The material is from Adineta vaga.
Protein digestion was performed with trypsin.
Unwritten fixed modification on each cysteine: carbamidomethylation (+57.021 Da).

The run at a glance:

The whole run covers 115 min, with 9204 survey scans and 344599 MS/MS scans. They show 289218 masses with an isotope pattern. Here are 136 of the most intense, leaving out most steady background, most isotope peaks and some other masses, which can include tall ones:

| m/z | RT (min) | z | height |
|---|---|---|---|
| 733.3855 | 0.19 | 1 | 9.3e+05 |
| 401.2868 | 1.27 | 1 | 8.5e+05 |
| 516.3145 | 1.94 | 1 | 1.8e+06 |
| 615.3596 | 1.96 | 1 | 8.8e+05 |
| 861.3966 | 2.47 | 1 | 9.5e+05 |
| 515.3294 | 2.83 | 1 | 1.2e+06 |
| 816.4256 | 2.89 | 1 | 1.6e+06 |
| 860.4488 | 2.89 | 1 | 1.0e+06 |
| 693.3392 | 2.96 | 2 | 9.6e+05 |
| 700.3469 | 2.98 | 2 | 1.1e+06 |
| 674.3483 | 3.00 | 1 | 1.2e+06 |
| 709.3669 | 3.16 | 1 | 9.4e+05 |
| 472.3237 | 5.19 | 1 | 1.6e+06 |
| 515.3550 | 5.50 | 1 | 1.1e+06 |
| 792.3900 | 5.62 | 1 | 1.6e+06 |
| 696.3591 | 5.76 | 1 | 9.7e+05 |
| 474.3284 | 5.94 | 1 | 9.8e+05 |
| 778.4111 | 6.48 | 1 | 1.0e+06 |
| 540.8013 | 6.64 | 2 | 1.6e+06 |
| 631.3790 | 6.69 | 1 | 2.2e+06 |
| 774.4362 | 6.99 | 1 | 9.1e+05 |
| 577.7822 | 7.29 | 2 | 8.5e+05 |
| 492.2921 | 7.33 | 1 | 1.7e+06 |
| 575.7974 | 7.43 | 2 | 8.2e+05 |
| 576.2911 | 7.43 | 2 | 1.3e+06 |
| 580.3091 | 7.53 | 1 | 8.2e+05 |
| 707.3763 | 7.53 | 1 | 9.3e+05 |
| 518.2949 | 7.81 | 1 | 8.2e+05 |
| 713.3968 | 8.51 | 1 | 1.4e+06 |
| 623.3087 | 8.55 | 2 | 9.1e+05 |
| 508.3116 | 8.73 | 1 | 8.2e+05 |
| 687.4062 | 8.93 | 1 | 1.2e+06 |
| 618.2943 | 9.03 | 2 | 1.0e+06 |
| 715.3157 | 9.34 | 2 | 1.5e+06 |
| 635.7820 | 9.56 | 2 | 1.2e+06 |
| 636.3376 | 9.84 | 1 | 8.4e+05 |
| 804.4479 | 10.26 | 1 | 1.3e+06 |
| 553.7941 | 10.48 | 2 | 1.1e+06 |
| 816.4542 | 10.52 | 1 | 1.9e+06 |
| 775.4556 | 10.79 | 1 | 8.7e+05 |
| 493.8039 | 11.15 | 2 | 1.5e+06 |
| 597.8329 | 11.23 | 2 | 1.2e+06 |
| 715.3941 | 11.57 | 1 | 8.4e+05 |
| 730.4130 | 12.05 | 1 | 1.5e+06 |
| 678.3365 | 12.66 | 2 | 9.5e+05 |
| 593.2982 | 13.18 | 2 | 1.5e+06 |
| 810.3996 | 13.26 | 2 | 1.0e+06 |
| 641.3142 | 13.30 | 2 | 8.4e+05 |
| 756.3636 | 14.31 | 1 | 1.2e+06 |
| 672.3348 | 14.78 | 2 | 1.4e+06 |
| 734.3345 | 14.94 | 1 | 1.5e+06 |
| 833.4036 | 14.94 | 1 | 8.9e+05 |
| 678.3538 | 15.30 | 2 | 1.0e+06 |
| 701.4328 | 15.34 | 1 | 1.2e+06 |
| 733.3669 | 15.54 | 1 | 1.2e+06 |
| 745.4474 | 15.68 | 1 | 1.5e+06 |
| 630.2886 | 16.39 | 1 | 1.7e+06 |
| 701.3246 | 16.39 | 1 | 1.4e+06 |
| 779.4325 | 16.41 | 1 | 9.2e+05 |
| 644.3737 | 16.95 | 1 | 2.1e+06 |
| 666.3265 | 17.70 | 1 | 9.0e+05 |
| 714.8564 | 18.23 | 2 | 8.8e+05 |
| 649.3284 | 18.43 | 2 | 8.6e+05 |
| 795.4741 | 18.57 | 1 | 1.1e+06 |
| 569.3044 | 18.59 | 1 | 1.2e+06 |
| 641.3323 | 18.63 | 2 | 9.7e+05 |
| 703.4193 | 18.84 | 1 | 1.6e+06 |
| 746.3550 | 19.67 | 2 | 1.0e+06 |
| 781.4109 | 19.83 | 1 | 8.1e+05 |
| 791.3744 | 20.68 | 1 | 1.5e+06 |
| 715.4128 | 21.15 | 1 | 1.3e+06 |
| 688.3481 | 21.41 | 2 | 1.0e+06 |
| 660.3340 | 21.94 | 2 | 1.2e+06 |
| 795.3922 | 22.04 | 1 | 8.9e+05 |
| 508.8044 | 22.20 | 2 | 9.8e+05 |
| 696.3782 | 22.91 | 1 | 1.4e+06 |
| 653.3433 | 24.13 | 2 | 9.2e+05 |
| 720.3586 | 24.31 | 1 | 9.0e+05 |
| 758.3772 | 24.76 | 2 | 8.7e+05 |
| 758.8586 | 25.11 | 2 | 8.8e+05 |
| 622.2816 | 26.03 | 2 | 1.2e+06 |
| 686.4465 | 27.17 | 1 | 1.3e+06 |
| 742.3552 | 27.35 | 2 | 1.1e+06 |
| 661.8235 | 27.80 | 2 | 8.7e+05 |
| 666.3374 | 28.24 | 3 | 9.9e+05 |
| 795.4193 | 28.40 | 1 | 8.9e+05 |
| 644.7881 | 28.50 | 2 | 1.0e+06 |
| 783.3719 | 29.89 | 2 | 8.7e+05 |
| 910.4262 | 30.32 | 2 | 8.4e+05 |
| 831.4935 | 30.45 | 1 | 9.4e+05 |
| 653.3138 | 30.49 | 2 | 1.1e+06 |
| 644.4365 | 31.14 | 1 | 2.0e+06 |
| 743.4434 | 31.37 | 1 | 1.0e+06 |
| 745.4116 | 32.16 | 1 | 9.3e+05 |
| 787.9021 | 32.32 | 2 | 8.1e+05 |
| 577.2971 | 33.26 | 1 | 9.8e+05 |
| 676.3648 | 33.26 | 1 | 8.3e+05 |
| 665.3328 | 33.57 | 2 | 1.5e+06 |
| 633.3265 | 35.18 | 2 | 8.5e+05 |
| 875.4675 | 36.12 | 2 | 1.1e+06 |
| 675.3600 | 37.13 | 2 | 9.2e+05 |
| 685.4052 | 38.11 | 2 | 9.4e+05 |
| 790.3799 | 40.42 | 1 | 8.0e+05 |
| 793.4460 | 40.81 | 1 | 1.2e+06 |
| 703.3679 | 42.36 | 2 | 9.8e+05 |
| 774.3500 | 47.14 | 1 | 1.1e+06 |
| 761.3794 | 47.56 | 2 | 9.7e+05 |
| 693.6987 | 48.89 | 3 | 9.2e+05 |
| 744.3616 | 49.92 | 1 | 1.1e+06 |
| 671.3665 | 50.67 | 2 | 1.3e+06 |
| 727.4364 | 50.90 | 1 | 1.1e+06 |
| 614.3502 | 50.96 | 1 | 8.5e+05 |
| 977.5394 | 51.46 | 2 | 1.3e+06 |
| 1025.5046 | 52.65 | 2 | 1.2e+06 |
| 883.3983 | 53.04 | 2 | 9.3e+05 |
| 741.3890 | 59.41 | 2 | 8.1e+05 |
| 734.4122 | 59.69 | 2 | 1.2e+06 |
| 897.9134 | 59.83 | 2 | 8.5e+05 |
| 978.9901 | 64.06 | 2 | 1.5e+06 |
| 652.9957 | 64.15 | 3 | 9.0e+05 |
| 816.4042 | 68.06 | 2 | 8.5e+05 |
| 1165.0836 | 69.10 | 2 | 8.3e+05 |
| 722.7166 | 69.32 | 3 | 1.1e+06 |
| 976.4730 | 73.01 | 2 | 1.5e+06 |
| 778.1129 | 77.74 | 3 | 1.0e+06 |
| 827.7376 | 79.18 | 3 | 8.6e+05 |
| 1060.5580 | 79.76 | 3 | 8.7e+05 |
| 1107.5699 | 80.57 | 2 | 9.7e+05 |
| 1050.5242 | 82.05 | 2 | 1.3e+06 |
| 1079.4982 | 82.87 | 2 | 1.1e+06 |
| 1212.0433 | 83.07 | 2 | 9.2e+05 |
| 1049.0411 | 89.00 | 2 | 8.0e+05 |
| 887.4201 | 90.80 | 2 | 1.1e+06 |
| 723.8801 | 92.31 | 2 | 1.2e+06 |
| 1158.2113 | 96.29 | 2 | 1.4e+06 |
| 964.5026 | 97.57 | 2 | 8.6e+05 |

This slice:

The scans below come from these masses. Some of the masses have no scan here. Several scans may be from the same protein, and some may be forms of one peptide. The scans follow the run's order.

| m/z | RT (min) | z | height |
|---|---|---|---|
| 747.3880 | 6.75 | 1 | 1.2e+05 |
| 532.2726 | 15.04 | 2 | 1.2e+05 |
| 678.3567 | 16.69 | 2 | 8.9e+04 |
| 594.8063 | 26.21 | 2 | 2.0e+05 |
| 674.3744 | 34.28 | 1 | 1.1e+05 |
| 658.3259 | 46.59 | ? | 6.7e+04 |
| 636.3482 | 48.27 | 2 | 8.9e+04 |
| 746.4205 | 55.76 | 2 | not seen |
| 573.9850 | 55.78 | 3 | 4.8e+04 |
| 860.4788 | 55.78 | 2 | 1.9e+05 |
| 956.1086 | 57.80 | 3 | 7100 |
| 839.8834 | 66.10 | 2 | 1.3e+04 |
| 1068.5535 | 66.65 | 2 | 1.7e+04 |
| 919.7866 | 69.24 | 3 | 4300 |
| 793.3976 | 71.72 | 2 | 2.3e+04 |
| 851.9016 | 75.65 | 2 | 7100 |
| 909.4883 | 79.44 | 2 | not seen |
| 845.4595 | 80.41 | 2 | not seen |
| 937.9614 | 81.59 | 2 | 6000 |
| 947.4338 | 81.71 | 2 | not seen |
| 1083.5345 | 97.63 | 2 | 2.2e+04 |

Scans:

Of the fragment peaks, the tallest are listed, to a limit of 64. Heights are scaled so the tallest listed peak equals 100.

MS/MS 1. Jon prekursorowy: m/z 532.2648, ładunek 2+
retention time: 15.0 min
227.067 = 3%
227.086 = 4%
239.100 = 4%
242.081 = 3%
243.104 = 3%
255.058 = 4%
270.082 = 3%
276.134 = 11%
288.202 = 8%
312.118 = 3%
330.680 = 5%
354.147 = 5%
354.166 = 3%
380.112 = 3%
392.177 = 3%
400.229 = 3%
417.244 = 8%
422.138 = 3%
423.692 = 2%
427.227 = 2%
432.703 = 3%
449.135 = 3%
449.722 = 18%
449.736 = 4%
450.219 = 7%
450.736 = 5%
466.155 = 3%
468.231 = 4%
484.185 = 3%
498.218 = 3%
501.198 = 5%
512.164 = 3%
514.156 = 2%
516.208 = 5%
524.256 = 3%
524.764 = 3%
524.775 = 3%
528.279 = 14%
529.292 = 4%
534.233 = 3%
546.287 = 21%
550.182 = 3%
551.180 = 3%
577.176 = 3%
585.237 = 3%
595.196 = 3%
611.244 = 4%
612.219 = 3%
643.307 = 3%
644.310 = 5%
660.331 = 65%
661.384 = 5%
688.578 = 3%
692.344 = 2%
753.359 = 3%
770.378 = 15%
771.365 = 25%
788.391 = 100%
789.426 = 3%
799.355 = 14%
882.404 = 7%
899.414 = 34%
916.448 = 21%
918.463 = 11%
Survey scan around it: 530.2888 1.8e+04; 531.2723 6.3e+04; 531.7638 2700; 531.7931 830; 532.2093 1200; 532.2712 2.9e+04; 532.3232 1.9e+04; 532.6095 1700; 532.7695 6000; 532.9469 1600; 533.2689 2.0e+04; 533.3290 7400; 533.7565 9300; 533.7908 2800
Peaks accounted for: none made
Top hit: no peptide assigned

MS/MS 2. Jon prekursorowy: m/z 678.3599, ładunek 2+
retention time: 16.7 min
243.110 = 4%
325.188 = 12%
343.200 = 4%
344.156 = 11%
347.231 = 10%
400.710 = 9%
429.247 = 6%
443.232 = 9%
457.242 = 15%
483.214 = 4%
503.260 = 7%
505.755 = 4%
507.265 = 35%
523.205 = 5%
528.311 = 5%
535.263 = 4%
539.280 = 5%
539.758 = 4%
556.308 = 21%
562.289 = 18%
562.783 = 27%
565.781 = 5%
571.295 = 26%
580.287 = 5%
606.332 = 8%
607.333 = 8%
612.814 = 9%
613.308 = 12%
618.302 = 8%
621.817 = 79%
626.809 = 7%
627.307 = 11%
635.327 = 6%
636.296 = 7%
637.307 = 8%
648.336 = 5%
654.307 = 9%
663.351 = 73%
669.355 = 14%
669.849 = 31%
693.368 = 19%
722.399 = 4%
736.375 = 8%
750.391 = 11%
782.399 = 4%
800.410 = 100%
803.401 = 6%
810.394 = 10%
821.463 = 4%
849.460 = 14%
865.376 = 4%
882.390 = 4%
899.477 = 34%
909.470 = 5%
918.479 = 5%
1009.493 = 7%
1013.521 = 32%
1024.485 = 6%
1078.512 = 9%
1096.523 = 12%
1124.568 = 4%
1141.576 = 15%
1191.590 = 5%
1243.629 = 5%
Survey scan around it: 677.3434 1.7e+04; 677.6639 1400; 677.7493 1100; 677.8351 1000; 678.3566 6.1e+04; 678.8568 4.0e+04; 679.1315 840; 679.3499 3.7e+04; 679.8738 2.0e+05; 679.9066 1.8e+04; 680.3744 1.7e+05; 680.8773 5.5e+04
Peaks accounted for:
m/z 243.110: internal-QN
m/z 325.188: b3-H2O+
m/z 343.200: b3+
m/z 344.156: internal-TQN
m/z 347.231: y3+
m/z 400.710: y7++
m/z 429.247: a4+
m/z 457.242: b4+
m/z 507.265: y4+
m/z 539.280: b5-NH3+
m/z 539.758: b10-H2O++
m/z 556.308: b5+
m/z 562.289: y10-H2O++
m/z 562.783: y10-NH3++
m/z 571.295: y10++
m/z 606.332: y5+
m/z 612.814: y11-H2O++
m/z 613.308: y11-NH3++
m/z 621.817: y11++
m/z 663.351: y6+
m/z 669.355: parent-H2O++
m/z 669.849: parent-NH3++
m/z 693.368: b6+
m/z 722.399: a7+
m/z 750.391: b7+
m/z 782.399: y7-H2O+
m/z 800.410: y7+
m/z 821.463: a8+
m/z 849.460: b8+
m/z 899.477: y8+
m/z 1009.493: b9+
m/z 1013.521: y9+
m/z 1078.512: b10-H2O+
m/z 1096.523: b10+
m/z 1124.568: y10-NH3+
m/z 1141.576: y10+
m/z 1191.590: b11-H2O+
Top hit: LTQNVHGVCSIK
P(correct): 50%
Alternative assignments: LTQNVHGVCSLK (50%)
From: Uncharacterized protein (XAT740_LOCUS49406, A0A816BTC2, Adineta ricciae)

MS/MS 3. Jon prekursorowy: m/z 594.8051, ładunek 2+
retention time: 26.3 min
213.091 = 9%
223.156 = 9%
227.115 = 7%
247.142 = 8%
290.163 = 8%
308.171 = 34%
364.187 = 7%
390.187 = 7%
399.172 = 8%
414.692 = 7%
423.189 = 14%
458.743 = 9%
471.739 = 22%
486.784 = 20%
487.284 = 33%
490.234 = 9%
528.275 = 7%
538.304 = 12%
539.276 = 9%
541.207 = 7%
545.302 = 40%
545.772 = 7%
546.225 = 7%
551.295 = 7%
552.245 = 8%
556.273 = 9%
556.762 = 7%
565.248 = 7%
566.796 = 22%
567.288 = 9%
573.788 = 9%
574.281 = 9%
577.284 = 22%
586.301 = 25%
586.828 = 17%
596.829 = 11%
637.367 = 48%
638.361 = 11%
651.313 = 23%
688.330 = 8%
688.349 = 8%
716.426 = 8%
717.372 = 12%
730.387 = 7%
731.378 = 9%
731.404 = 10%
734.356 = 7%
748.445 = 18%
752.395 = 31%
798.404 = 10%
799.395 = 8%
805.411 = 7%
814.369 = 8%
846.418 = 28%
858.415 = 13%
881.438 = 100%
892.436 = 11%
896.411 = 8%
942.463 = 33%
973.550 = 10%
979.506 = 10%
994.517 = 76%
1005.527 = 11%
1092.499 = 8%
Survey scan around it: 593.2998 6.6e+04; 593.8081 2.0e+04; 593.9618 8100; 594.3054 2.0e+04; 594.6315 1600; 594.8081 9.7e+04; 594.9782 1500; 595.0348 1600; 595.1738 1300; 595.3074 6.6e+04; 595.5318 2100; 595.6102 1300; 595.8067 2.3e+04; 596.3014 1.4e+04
Peaks accounted for:
m/z 290.163: b3-H2O+
m/z 308.171: b3+
m/z 364.187: internal-YIS
m/z 538.304: y4+
m/z 552.245: b5+
m/z 586.301: parent-NH3++
m/z 637.367: y5+
m/z 651.313: b6+
m/z 752.395: y6+
m/z 814.369: b7+
m/z 881.438: y7+
m/z 994.517: y8+
Top hit: GHIEDVYISR
P(correct): 99%
Alternative assignments: -
From: Uncharacterized protein (XAT740_LOCUS49406, A0A816BTC2, Adineta ricciae)

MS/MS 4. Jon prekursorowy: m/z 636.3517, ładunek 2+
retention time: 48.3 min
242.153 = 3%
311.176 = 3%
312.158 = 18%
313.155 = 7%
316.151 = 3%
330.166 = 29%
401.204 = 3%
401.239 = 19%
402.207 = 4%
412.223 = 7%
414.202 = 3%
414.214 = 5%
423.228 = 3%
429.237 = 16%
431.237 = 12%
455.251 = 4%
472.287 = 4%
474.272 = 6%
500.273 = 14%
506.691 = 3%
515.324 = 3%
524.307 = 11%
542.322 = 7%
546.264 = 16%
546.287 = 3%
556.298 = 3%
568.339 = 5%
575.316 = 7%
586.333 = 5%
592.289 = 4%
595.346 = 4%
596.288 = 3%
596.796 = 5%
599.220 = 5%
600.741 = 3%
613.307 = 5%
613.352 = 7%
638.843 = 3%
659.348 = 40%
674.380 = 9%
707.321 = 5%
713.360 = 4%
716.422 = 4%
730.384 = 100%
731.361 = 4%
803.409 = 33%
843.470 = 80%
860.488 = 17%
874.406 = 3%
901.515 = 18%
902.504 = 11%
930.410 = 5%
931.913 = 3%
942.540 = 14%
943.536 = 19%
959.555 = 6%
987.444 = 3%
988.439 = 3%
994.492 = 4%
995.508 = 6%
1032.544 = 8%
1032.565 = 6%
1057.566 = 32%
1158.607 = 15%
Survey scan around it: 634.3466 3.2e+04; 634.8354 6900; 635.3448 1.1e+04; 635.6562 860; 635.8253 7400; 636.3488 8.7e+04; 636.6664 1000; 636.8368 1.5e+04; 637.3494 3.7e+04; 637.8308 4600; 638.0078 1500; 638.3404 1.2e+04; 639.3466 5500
Peaks accounted for:
m/z 312.158: b3-H2O+
m/z 316.151: internal-TDV
m/z 330.166: b3+
m/z 401.239: a4+
m/z 414.214: y3-NH3+
m/z 429.237: b4+
m/z 431.237: y3+
m/z 524.307: b5-H2O+
m/z 542.322: b5+
m/z 546.264: y4+
m/z 595.346: b6-H2O+
m/z 613.352: b6+
m/z 659.348: y5+
m/z 713.360: y6-NH3+
m/z 730.384: y6+
m/z 843.470: y7+
m/z 942.540: y8+
m/z 1057.566: y9+
m/z 1158.607: y10+
Top hit: ITDVLALDQQR
P(correct): 99%
Alternative assignments: -
From: a variant or close relative of Uncharacterized protein (XAT740_LOCUS49406, A0A816BTC2, Adineta ricciae)

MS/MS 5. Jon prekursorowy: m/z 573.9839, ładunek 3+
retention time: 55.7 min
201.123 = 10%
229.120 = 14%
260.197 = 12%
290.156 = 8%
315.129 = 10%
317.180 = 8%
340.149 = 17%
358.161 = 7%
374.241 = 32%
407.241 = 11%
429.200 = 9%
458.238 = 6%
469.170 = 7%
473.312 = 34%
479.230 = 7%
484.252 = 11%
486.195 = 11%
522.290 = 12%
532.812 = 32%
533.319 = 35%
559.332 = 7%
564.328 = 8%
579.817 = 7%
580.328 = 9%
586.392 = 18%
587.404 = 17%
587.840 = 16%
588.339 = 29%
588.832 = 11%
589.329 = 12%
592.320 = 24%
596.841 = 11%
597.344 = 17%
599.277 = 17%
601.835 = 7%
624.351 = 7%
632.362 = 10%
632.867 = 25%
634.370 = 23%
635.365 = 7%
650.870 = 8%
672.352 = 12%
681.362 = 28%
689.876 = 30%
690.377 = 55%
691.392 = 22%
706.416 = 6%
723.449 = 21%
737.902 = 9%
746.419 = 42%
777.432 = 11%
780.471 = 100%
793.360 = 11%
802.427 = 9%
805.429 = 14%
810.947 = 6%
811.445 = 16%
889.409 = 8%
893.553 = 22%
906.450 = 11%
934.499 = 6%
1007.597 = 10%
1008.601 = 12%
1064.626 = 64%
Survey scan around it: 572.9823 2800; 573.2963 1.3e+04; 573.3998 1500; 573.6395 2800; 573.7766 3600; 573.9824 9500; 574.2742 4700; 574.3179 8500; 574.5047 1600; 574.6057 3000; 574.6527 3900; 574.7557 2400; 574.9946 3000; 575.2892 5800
Peaks accounted for:
m/z 201.123: a2+
m/z 229.120: b2+
m/z 260.197: y2+
m/z 315.129: internal-DAQ
m/z 340.149: internal-EID-H2O
m/z 358.161: internal-EID
m/z 374.241: y3+
m/z 407.241: internal-GHIV
m/z 429.200: internal-EIDA
m/z 473.312: y4+
m/z 532.812: y10++
m/z 586.392: y5+
m/z 588.339: y11-NH3++
m/z 596.841: y11++
m/z 632.362: y12++
m/z 681.362: y13-NH3++
m/z 689.876: y13++
m/z 706.416: y6-NH3+
m/z 723.449: y6+
m/z 737.902: y14-NH3++
m/z 746.419: y14++
m/z 780.471: y7+
m/z 802.427: y15-NH3++
m/z 810.947: y15++
m/z 893.553: y8+
m/z 1007.597: y9+
m/z 1008.601: y9+ isotope
m/z 1064.626: y10+
Top hit: VEIDAQGNLGHIVNIK
P(correct): 99%
Alternative assignments: -
From: Alpha-mannosidase (VCS650_LOCUS24993, A0A814VM81, Adineta steineri)

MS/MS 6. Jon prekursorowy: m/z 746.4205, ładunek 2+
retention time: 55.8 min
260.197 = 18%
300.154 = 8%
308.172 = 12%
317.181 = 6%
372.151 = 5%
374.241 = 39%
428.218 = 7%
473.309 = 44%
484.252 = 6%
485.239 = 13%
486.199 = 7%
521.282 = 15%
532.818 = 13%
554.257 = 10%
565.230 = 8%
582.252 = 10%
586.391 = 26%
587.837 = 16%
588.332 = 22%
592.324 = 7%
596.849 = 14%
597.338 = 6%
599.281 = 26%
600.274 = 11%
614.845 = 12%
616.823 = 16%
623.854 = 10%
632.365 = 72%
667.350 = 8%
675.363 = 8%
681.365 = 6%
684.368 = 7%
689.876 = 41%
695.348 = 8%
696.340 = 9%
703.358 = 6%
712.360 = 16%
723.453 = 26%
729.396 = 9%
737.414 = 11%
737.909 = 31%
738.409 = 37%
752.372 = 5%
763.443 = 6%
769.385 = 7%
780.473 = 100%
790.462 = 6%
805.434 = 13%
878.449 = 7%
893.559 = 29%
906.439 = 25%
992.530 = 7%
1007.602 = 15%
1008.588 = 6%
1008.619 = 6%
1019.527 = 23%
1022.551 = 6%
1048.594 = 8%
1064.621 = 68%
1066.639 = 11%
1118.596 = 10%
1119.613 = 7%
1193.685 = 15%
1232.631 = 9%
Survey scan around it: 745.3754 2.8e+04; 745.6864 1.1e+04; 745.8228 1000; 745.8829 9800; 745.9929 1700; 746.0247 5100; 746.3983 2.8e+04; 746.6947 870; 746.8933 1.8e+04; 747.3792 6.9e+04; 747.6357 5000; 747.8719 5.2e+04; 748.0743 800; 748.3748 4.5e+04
Compared with scan 5, the neutral mass is about 228.10 Da lighter. Shared peaks include that scan's y7+, y8+, y9+, y10+, y10++, y11++, y12++ and y13++.
Peaks accounted for:
m/z 260.197: y2+
m/z 300.154: b3+
m/z 308.172: internal-LGH
m/z 372.151: internal-DAQG
m/z 374.241: y3+
m/z 428.218: b4+
m/z 473.309: y4+
m/z 485.239: b5+
m/z 532.818: y10++
m/z 582.252: b6-NH3+
m/z 586.391: y5+
m/z 588.332: y11-NH3++
m/z 596.849: y11++
m/z 599.281: b6+
m/z 616.823: b12++
m/z 623.854: y12-NH3++
m/z 632.365: y12++
m/z 681.365: y13-NH3++
m/z 684.368: a7+
m/z 689.876: y13++
m/z 712.360: b7+
m/z 723.453: y6+
m/z 737.414: parent-H2O++
m/z 737.909: parent-NH3++
m/z 738.409: parent-NH3++ isotope
m/z 763.443: y7-NH3+
m/z 769.385: b8+
m/z 780.473: y7+
m/z 878.449: a9+
m/z 893.559: y8+
m/z 906.439: b9+
m/z 1007.602: y9+
m/z 1019.527: b10+
m/z 1064.621: y10+
m/z 1118.596: b11+
m/z 1232.631: b12+
Top hit: IDAQGNLGHIVNIK
P(correct): 99%
Alternative assignments: -
From: Alpha-mannosidase (VCS650_LOCUS24993, A0A814VM81, Adineta steineri)

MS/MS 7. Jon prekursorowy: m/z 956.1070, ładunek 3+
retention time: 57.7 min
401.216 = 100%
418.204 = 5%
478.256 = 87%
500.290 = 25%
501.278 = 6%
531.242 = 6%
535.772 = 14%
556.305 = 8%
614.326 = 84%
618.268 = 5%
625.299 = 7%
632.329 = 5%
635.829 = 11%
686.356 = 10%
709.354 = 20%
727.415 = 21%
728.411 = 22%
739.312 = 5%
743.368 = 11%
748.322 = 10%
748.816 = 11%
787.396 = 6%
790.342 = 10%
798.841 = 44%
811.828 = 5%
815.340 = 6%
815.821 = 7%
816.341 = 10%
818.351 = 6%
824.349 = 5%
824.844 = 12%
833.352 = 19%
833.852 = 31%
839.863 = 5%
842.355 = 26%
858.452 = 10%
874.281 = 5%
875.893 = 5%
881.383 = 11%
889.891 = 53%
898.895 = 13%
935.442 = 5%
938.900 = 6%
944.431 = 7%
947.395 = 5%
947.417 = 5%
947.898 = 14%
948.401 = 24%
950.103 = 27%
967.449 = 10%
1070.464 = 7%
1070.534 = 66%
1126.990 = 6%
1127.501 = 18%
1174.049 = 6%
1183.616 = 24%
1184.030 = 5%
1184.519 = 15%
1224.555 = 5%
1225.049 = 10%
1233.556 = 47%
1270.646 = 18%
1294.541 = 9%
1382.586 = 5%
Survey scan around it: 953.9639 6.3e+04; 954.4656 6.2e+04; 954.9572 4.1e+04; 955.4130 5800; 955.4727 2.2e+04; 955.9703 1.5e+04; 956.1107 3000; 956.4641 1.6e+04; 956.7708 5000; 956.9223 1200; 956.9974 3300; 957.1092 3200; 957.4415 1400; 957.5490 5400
Peaks accounted for: none made
Top hit: no peptide assigned

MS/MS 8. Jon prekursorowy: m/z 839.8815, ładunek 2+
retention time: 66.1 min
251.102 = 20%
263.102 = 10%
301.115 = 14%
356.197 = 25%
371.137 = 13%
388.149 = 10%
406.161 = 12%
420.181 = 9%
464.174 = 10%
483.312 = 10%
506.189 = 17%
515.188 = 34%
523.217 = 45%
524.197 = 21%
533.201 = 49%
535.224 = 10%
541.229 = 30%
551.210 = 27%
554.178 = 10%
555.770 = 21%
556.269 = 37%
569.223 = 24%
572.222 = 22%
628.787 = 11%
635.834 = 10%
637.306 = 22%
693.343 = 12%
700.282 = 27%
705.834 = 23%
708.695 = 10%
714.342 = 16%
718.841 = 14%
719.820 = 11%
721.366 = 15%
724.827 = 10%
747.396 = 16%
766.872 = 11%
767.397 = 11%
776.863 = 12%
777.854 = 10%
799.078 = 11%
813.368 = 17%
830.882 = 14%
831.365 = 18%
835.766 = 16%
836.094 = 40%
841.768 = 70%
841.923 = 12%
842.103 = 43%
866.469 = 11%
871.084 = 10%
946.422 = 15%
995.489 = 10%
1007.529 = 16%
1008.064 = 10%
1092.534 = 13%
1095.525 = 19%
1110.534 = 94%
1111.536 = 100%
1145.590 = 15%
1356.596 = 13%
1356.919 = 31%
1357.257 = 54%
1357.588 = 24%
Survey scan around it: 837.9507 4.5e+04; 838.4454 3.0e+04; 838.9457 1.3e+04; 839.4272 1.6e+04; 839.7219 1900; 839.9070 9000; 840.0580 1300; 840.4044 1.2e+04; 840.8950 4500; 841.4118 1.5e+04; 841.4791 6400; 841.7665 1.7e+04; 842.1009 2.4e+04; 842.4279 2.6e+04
Peaks accounted for: none made
Top hit: not identified

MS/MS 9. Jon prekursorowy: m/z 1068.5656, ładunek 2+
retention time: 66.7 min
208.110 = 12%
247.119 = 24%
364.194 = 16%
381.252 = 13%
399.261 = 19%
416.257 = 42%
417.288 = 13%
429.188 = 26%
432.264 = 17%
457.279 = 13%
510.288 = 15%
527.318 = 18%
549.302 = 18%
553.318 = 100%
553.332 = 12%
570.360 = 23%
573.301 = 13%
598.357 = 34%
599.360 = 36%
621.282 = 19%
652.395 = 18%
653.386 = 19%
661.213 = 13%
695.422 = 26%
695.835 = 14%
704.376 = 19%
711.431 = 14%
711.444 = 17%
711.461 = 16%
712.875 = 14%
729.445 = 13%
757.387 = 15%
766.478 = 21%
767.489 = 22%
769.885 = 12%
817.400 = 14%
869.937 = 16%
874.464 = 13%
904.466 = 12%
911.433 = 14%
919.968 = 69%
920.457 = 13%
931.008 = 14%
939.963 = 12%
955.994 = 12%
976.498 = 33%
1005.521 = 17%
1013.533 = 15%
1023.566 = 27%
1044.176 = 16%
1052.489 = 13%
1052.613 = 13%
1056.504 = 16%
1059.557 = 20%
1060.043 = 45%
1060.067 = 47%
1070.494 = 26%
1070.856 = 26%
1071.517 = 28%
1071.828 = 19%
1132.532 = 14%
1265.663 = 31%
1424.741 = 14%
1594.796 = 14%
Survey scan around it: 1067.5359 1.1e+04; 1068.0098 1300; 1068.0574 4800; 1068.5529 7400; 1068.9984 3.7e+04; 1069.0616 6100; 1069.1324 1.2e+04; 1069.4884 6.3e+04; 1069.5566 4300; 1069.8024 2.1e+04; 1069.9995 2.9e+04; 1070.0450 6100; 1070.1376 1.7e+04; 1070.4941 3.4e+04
Peaks accounted for:
m/z 381.252: b4-H2O+
m/z 399.261: b4+
m/z 416.257: y3+
m/z 510.288: b5-NH3+
m/z 527.318: b5+
m/z 553.318: y4+
m/z 570.360: a6+
m/z 598.357: b6+
m/z 652.395: y5+
m/z 711.444: b7+
m/z 769.885: y12++
m/z 911.433: y15-NH3++
m/z 919.968: y15++
m/z 976.498: y16++
m/z 1059.557: parent-H2O++
m/z 1060.043: parent-NH3++
m/z 1060.067: parent-H2O++ isotope
m/z 1265.663: y10+
Top hit: LALTQALCENQELVHQLR
P(correct): 99%
Alternative assignments: -
From: Rab-GAP TBC domain-containing protein (EDS130_LOCUS21257, A0A814QU55, Adineta ricciae)

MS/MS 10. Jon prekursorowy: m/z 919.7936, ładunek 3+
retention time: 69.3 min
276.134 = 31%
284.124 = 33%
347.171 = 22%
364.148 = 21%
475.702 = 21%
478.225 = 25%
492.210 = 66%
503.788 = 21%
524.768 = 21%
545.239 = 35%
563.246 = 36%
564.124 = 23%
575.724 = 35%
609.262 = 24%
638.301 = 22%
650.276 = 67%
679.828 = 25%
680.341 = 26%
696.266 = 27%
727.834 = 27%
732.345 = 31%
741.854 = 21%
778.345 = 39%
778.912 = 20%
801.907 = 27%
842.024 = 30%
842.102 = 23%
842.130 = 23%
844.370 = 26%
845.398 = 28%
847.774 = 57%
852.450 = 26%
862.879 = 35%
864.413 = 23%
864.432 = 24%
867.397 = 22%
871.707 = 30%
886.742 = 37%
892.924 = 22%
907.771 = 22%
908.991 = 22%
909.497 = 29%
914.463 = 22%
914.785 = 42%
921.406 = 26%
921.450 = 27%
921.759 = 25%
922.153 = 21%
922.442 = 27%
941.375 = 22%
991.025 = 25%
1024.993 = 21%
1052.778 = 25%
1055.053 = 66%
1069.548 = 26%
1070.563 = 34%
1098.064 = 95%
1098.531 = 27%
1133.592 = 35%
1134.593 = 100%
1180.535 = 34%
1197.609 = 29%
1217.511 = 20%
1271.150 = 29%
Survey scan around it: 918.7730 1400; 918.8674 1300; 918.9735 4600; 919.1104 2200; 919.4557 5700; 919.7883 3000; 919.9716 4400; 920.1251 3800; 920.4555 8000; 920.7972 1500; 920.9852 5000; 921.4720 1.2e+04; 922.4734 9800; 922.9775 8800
Peaks accounted for:
m/z 347.171: internal-FQA
m/z 364.148: b3+
m/z 492.210: b4+
m/z 545.239: b5-H2O+
m/z 563.246: b5+
m/z 650.276: b6+
m/z 778.345: b8+
m/z 778.912: y14++
m/z 847.774: y23+++
m/z 852.450: y15++
m/z 908.991: y16++
m/z 909.497: y16++ isotope
m/z 1098.064: y20++
m/z 1133.592: y21++
m/z 1197.609: y22++
m/z 1271.150: y23++
Top hit: SEFQASGAYIFRPLTS[+27.9949]NAEPVSTTR
P(correct): 10%
Alternative assignments: SEFQASGAYIFRPLTSNAEPVS[+27.9949]TTR (10%); SEFQASGAYIFRPLTSNAEPVST[+27.9949]TR (5%); SEFQASGAYIFRPLTSNAEPVSTT[+27.9949]R (5%)
From: Alpha-mannosidase (VCS650_LOCUS24993, A0A814VM81, Adineta steineri), if the peptide is right

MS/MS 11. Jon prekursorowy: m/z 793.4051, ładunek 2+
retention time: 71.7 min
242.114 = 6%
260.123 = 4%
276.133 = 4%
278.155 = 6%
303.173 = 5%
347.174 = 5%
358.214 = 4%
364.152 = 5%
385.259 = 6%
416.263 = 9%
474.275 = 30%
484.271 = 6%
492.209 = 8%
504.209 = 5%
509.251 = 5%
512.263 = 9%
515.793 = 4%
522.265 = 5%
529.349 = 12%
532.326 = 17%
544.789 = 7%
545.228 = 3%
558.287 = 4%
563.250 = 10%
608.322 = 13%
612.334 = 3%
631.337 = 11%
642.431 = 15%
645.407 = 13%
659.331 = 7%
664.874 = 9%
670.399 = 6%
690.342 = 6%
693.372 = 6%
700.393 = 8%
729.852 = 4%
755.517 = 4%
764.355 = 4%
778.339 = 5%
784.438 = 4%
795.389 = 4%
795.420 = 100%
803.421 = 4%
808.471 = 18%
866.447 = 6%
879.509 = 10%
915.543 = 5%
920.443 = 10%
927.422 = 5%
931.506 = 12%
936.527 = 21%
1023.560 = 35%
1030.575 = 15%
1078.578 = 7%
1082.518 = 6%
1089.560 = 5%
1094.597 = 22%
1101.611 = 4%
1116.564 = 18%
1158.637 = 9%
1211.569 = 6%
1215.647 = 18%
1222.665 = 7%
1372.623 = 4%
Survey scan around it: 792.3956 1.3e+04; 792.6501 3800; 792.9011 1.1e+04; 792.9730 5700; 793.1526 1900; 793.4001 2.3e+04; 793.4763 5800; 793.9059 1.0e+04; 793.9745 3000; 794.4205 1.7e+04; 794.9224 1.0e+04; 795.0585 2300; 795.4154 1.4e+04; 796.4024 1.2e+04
Peaks accounted for:
m/z 347.174: internal-FQA
m/z 364.152: b3+
m/z 385.259: y3+
m/z 492.209: b4+
m/z 532.326: y4+
m/z 545.228: b5-H2O+
m/z 563.250: b5+
m/z 645.407: y5+
m/z 778.339: b8+
m/z 808.471: y6+
m/z 879.509: y7+
m/z 936.527: y8+
m/z 1023.560: y9+
m/z 1094.597: y10+
m/z 1222.665: y11+
Top hit: SEFQASGAYIFRPL
P(correct): 50%
Alternative assignments: SEFQASGAYIFRPI (50%)
From: Alpha-mannosidase (VCS650_LOCUS24993, A0A814VM81, Adineta steineri)

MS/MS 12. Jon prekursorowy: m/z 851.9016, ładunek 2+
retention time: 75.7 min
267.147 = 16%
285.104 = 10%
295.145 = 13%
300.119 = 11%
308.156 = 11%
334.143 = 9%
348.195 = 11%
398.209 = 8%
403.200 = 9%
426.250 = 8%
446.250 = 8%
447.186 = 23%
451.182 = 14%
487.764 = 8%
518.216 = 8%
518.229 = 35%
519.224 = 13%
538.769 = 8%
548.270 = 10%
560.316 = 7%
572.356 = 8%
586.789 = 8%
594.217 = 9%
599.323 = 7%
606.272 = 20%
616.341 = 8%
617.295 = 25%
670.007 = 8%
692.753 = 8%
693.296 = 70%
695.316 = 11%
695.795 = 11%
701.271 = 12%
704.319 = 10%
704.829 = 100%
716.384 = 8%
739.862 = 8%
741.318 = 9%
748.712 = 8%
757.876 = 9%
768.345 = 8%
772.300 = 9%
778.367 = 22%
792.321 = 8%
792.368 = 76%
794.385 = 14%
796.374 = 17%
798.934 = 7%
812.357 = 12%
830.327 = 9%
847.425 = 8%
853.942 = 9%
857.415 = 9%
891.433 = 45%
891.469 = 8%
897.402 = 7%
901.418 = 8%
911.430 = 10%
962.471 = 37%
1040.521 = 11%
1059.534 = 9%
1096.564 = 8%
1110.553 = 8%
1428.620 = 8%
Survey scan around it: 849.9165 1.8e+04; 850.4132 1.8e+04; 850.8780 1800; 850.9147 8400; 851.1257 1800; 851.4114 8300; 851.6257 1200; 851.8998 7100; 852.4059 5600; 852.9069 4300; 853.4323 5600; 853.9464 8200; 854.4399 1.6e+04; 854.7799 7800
Peaks accounted for:
m/z 267.147: a2+
m/z 295.145: b2+
m/z 300.119: internal-PSD
m/z 447.186: internal-FPSD
m/z 606.272: y6+
m/z 617.295: internal-PSDFAV
m/z 693.296: y7+
m/z 704.829: y14++
m/z 741.318: b6+
m/z 778.367: y15++
m/z 792.368: y8+
m/z 812.357: b7+
m/z 891.433: y9+
m/z 911.430: b8+
m/z 962.471: y10+
Top hit: FFPSDFAVVSGGADMR
P(correct): 90%
Alternative assignments: -
From: a variant or close relative of Uncharacterized protein (XAT740_LOCUS49406, A0A816BTC2, Adineta ricciae)

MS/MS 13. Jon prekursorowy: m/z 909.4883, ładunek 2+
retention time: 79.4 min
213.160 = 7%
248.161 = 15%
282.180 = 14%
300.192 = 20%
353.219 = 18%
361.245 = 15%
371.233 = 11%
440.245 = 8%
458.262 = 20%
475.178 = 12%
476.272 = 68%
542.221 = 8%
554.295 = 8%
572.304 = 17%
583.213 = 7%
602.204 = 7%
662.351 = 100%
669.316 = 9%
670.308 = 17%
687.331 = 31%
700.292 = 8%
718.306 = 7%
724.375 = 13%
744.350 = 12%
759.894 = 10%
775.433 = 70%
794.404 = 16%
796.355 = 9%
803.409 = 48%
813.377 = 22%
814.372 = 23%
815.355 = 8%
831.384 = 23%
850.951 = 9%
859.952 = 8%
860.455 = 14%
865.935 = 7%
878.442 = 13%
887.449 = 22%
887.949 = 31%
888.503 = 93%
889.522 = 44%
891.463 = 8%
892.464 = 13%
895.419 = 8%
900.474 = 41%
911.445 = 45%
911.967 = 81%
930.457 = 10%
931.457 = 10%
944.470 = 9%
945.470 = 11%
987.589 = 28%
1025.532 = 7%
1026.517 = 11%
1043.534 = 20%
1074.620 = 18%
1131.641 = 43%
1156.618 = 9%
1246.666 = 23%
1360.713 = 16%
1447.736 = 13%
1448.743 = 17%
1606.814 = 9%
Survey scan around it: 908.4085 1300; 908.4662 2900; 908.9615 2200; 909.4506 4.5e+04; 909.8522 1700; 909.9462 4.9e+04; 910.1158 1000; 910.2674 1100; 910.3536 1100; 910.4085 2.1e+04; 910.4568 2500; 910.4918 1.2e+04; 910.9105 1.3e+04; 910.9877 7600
Peaks accounted for:
m/z 213.160: b2+
m/z 248.161: y2+
m/z 282.180: b3-H2O+
m/z 300.192: b3+
m/z 353.219: b4-H2O+
m/z 361.245: y3+
m/z 371.233: b4+
m/z 458.262: b5+
m/z 476.272: y4+
m/z 554.295: b6-H2O+
m/z 572.304: b6+
m/z 662.351: y5+
m/z 669.316: b7-H2O+
m/z 670.308: b7-NH3+
m/z 687.331: b7+
m/z 724.375: y13++
m/z 744.350: b8+
m/z 759.894: y14++
m/z 775.433: y6+
m/z 794.404: y15-H2O++
m/z 803.409: y15++
m/z 813.377: b9-H2O+
m/z 831.384: b9+
m/z 850.951: y16-H2O++
m/z 859.952: y16++
m/z 860.455: y16++ isotope
m/z 900.474: parent-H2O++
m/z 930.457: b10+
m/z 931.457: b10+ isotope
m/z 987.589: y8+
m/z 1025.532: b11-H2O+
m/z 1026.517: b11-NH3+
m/z 1043.534: b11+
m/z 1074.620: y9+
m/z 1131.641: y10+
m/z 1156.618: b12+
m/z 1246.666: y11+
m/z 1360.713: y12+
m/z 1447.736: y13+
m/z 1448.743: y13+ isotope
Top hit: VLSASNDGSVLLWDITK
P(correct): 99%
Alternative assignments: -
From: Uncharacterized protein (XAT740_LOCUS49406, A0A816BTC2, Adineta ricciae)

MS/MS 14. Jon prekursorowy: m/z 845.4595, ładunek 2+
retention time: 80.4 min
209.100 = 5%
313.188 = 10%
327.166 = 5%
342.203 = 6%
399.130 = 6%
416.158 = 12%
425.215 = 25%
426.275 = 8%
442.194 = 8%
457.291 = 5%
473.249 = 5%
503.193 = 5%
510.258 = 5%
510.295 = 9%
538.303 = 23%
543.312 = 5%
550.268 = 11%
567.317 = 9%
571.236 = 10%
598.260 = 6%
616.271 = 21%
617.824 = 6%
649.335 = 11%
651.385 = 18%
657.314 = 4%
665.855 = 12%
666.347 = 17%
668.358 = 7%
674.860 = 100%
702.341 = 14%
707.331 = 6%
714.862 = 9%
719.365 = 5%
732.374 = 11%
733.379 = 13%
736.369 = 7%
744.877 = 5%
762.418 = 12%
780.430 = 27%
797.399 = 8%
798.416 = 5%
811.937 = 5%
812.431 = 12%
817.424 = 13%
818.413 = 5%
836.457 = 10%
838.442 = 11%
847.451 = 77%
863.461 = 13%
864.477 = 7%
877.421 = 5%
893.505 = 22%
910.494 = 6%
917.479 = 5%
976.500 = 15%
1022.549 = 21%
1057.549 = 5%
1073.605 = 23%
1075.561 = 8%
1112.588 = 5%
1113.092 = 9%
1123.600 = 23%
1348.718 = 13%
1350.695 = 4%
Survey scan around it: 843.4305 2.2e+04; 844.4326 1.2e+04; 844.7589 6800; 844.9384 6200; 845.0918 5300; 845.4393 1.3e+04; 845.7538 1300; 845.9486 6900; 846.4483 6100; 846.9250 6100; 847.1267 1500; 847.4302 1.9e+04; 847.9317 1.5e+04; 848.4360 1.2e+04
Peaks accounted for:
m/z 327.166: internal-PQT
m/z 342.203: b3+
m/z 425.215: y3+
m/z 442.194: internal-DPQT
m/z 538.303: y4+
m/z 567.317: b5+
m/z 617.824: y10-NH3++
m/z 651.385: y5+
m/z 665.855: y11-H2O++
m/z 666.347: y11-NH3++
m/z 668.358: b6+
m/z 674.860: y11++
m/z 732.374: y12++
m/z 762.418: y6-H2O+
m/z 780.430: y6+
m/z 797.399: b7+
m/z 836.457: parent-H2O++
m/z 893.505: y7+
m/z 910.494: b8+
m/z 1022.549: y8+
m/z 1123.600: y9+
m/z 1348.718: y11+
Top hit: LLDPQTELEIISYR
P(correct): 99%
Alternative assignments: -
From: a variant or close relative of Rab-GAP TBC domain-containing protein (EDS130_LOCUS21257, A0A814QU55, Adineta ricciae)

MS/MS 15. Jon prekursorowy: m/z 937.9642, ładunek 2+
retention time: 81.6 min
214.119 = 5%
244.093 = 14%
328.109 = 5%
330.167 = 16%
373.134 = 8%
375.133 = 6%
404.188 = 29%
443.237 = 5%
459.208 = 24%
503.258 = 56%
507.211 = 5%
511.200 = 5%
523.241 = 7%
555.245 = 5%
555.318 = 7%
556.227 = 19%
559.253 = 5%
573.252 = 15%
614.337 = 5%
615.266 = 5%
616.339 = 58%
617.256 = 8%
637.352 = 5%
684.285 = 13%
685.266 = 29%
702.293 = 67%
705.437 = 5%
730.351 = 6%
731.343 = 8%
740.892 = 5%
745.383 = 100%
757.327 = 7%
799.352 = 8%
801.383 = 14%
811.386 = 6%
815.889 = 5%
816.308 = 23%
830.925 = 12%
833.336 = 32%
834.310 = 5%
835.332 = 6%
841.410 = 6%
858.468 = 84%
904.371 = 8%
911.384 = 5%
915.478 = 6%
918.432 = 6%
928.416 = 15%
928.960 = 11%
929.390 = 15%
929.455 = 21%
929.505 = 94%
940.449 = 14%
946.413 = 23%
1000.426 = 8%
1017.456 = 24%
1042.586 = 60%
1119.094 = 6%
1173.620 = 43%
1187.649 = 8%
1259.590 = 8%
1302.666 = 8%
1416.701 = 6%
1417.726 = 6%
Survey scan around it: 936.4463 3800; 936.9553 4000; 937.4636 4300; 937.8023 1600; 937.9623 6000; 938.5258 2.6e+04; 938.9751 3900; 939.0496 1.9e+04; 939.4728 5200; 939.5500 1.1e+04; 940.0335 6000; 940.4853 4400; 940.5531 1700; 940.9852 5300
Peaks accounted for:
m/z 214.119: internal-VN
m/z 244.093: internal-EN
m/z 330.167: b3+
m/z 373.134: internal-ENE
m/z 375.133: internal-NEM
m/z 404.188: y3+
m/z 459.208: b4+
m/z 503.258: y4+
m/z 555.245: b5-H2O+
m/z 556.227: b5-NH3+
m/z 573.252: b5+
m/z 616.339: y5+
m/z 684.285: b6-H2O+
m/z 685.266: b6-NH3+
m/z 702.293: b6+
m/z 745.383: y6+
m/z 816.308: b7-NH3+
m/z 833.336: b7+
m/z 858.468: y7+
m/z 928.416: b8-H2O+
m/z 928.960: parent-H2O++
m/z 929.390: b8-NH3+
m/z 929.455: parent-NH3++
m/z 929.505: y8+
m/z 946.413: b8+
m/z 1000.426: b9-NH3+
m/z 1017.456: b9+
m/z 1042.586: y9+
m/z 1173.620: y10+
m/z 1259.590: b11+
m/z 1302.666: y11+
m/z 1416.701: y12+
Top hit: SELENEMLALELVNDR
P(correct): 99%
Alternative assignments: -
From: Rab-GAP TBC domain-containing protein (EDS130_LOCUS21257, A0A814QU55, Adineta ricciae)

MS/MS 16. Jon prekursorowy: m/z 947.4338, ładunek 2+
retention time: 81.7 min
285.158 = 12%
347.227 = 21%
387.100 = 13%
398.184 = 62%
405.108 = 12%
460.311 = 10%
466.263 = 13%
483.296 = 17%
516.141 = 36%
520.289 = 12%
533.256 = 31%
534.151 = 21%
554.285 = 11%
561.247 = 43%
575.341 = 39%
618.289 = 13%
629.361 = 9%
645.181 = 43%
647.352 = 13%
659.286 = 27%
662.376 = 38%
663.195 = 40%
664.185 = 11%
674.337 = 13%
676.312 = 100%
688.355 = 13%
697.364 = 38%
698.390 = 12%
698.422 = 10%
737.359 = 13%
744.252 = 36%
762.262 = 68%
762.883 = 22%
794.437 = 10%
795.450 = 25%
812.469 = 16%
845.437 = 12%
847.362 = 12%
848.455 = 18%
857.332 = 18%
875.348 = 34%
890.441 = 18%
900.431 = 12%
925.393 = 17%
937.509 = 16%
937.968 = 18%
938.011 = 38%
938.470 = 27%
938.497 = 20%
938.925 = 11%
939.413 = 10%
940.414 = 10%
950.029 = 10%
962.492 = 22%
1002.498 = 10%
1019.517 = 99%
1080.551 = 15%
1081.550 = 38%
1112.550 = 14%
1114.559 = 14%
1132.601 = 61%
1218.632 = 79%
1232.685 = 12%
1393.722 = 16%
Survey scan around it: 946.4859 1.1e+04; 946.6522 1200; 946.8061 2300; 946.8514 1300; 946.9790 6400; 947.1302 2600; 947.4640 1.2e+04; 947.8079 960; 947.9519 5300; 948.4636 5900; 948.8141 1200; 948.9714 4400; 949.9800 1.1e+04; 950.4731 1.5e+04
Peaks accounted for:
m/z 285.158: internal-LGN
m/z 347.227: y3+
m/z 387.100: b3-H2O+
m/z 405.108: b3+
m/z 460.311: y4+
m/z 516.141: b4-H2O+
m/z 534.151: b4+
m/z 575.341: y5+
m/z 645.181: b5-H2O+
m/z 662.376: y6+
m/z 663.195: b5+
m/z 744.252: b6-H2O+
m/z 762.262: b6+
m/z 848.455: y7+
m/z 857.332: b7-H2O+
m/z 875.348: b7+
m/z 938.925: parent-NH3++
m/z 962.492: y8+
m/z 1002.498: y9-NH3+
m/z 1019.517: y9+
m/z 1132.601: y10+
Top hit: ECDEEVLGNWSDILSK
P(correct): 99%
Alternative assignments: -
From: Rab-GAP TBC domain-containing protein (EDS130_LOCUS21257, A0A814QU55, Adineta ricciae)

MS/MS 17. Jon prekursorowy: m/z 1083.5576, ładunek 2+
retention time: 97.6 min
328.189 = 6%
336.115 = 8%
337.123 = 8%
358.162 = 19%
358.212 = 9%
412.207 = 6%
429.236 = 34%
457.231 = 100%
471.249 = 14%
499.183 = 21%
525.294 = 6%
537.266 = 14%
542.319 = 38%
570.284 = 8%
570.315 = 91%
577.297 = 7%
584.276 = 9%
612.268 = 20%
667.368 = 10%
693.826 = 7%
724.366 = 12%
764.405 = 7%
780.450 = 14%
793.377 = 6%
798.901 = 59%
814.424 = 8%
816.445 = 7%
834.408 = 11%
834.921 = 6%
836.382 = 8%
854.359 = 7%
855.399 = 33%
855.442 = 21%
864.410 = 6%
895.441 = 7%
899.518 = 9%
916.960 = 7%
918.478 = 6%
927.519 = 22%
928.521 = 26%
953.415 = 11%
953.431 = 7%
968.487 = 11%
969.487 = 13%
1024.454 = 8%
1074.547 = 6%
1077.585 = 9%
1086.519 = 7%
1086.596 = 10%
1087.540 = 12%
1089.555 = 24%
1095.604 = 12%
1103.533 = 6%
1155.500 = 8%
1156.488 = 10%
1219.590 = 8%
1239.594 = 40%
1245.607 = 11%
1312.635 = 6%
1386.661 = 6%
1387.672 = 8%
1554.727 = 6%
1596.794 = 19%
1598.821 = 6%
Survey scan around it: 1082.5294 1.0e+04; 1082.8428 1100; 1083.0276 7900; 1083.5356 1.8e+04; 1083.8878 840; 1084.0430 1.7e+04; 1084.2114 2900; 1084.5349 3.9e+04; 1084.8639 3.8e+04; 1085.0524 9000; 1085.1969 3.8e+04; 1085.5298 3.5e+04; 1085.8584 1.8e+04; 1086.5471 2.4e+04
Peaks accounted for:
m/z 328.189: internal-DVL
m/z 358.162: b3+
m/z 358.212: internal-PLF
m/z 429.236: a4+
m/z 457.231: b4+
m/z 537.266: y4+
m/z 542.319: a5+
m/z 570.315: b5+
m/z 667.368: b6+
m/z 693.826: y11++
m/z 780.450: b7+
m/z 798.901: y13++
m/z 855.442: y14++
m/z 899.518: a8+
m/z 927.519: b8+
m/z 928.521: b8+ isotope
m/z 1074.547: parent-H2O++
m/z 1239.594: y10+
m/z 1386.661: y11+
m/z 1387.672: y11+ isotope
m/z 1596.794: y13+
Top hit: IEDVLPLFPDFETIDQFK
P(correct): 90%
Alternative assignments: -
From: Pep3/Vps18 beta-propeller domain-containing protein (IZO911_LOCUS4491, A0A813PP94, Adineta steineri)
Further peaks fit a co-eluting peptide: DGYYIGGQCAIIMFDVTSR [z=2] - b4+ 499.183, y5+ 577.297, b5+ 612.268, y6+ 724.366, y7+ 855.399, y8+ 968.487, y11+ 1312.635

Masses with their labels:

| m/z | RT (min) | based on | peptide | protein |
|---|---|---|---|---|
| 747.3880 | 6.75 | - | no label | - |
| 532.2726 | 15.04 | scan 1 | no label | - |
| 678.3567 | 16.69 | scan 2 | LTQNVHGVCSIK (I or L uncertain) | Uncharacterized protein (A0A816BTC2) |
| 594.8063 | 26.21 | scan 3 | GHIEDVYISR | Uncharacterized protein (A0A816BTC2) |
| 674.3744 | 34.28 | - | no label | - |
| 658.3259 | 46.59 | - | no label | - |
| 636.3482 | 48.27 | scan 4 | ITDVLALDQQR | a variant or close relative of Uncharacterized protein (A0A816BTC2) |
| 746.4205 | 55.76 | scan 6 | IDAQGNLGHIVNIK | Alpha-mannosidase (A0A814VM81) |
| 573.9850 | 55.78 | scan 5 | VEIDAQGNLGHIVNIK | Alpha-mannosidase (A0A814VM81) |
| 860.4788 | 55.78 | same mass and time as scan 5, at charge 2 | VEIDAQGNLGHIVNIK | Alpha-mannosidase (A0A814VM81) |
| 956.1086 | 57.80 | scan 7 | no label | - |
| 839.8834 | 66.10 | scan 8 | no label | - |
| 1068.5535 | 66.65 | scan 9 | LALTQALCENQELVHQLR | Rab-GAP TBC domain-containing protein (A0A814QU55) |
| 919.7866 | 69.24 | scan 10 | SEFQASGAYIFRPLTS[+27.9949]NAEPVSTTR (only a guess) | Alpha-mannosidase (A0A814VM81), if the peptide is right |
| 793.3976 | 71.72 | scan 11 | SEFQASGAYIFRPL (I or L uncertain) | Alpha-mannosidase (A0A814VM81) |
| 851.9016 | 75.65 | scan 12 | FFPSDFAVVSGGADMR | a variant or close relative of Uncharacterized protein (A0A816BTC2) |
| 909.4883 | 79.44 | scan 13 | VLSASNDGSVLLWDITK | Uncharacterized protein (A0A816BTC2) |
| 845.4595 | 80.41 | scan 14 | LLDPQTELEIISYR | a variant or close relative of Rab-GAP TBC domain-containing protein (A0A814QU55) |
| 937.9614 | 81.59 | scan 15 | SELENEMLALELVNDR | Rab-GAP TBC domain-containing protein (A0A814QU55) |
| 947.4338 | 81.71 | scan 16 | ECDEEVLGNWSDILSK | Rab-GAP TBC domain-containing protein (A0A814QU55) |
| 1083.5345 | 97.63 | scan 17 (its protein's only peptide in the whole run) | IEDVLPLFPDFETIDQFK | Pep3/Vps18 beta-propeller domain-containing protein (A0A813PP94) (rests on one peptide) |

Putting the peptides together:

- Scans 2, 3, 4, 12 and 13: 5 peptides of Uncharacterized protein (XAT740_LOCUS49406, A0A816BTC2, Adineta ricciae) or of its close relatives.
- Scans 5, 6 and 11: 3 peptides of Alpha-mannosidase (VCS650_LOCUS24993, A0A814VM81, Adineta steineri). These scans cover residues 592-607 and 632-645 of its 989 residues. Scan 10 may belong here too.
- Scans 9, 14, 15 and 16: 4 peptides of Rab-GAP TBC domain-containing protein (EDS130_LOCUS21257, A0A814QU55, Adineta ricciae) or of its close relatives.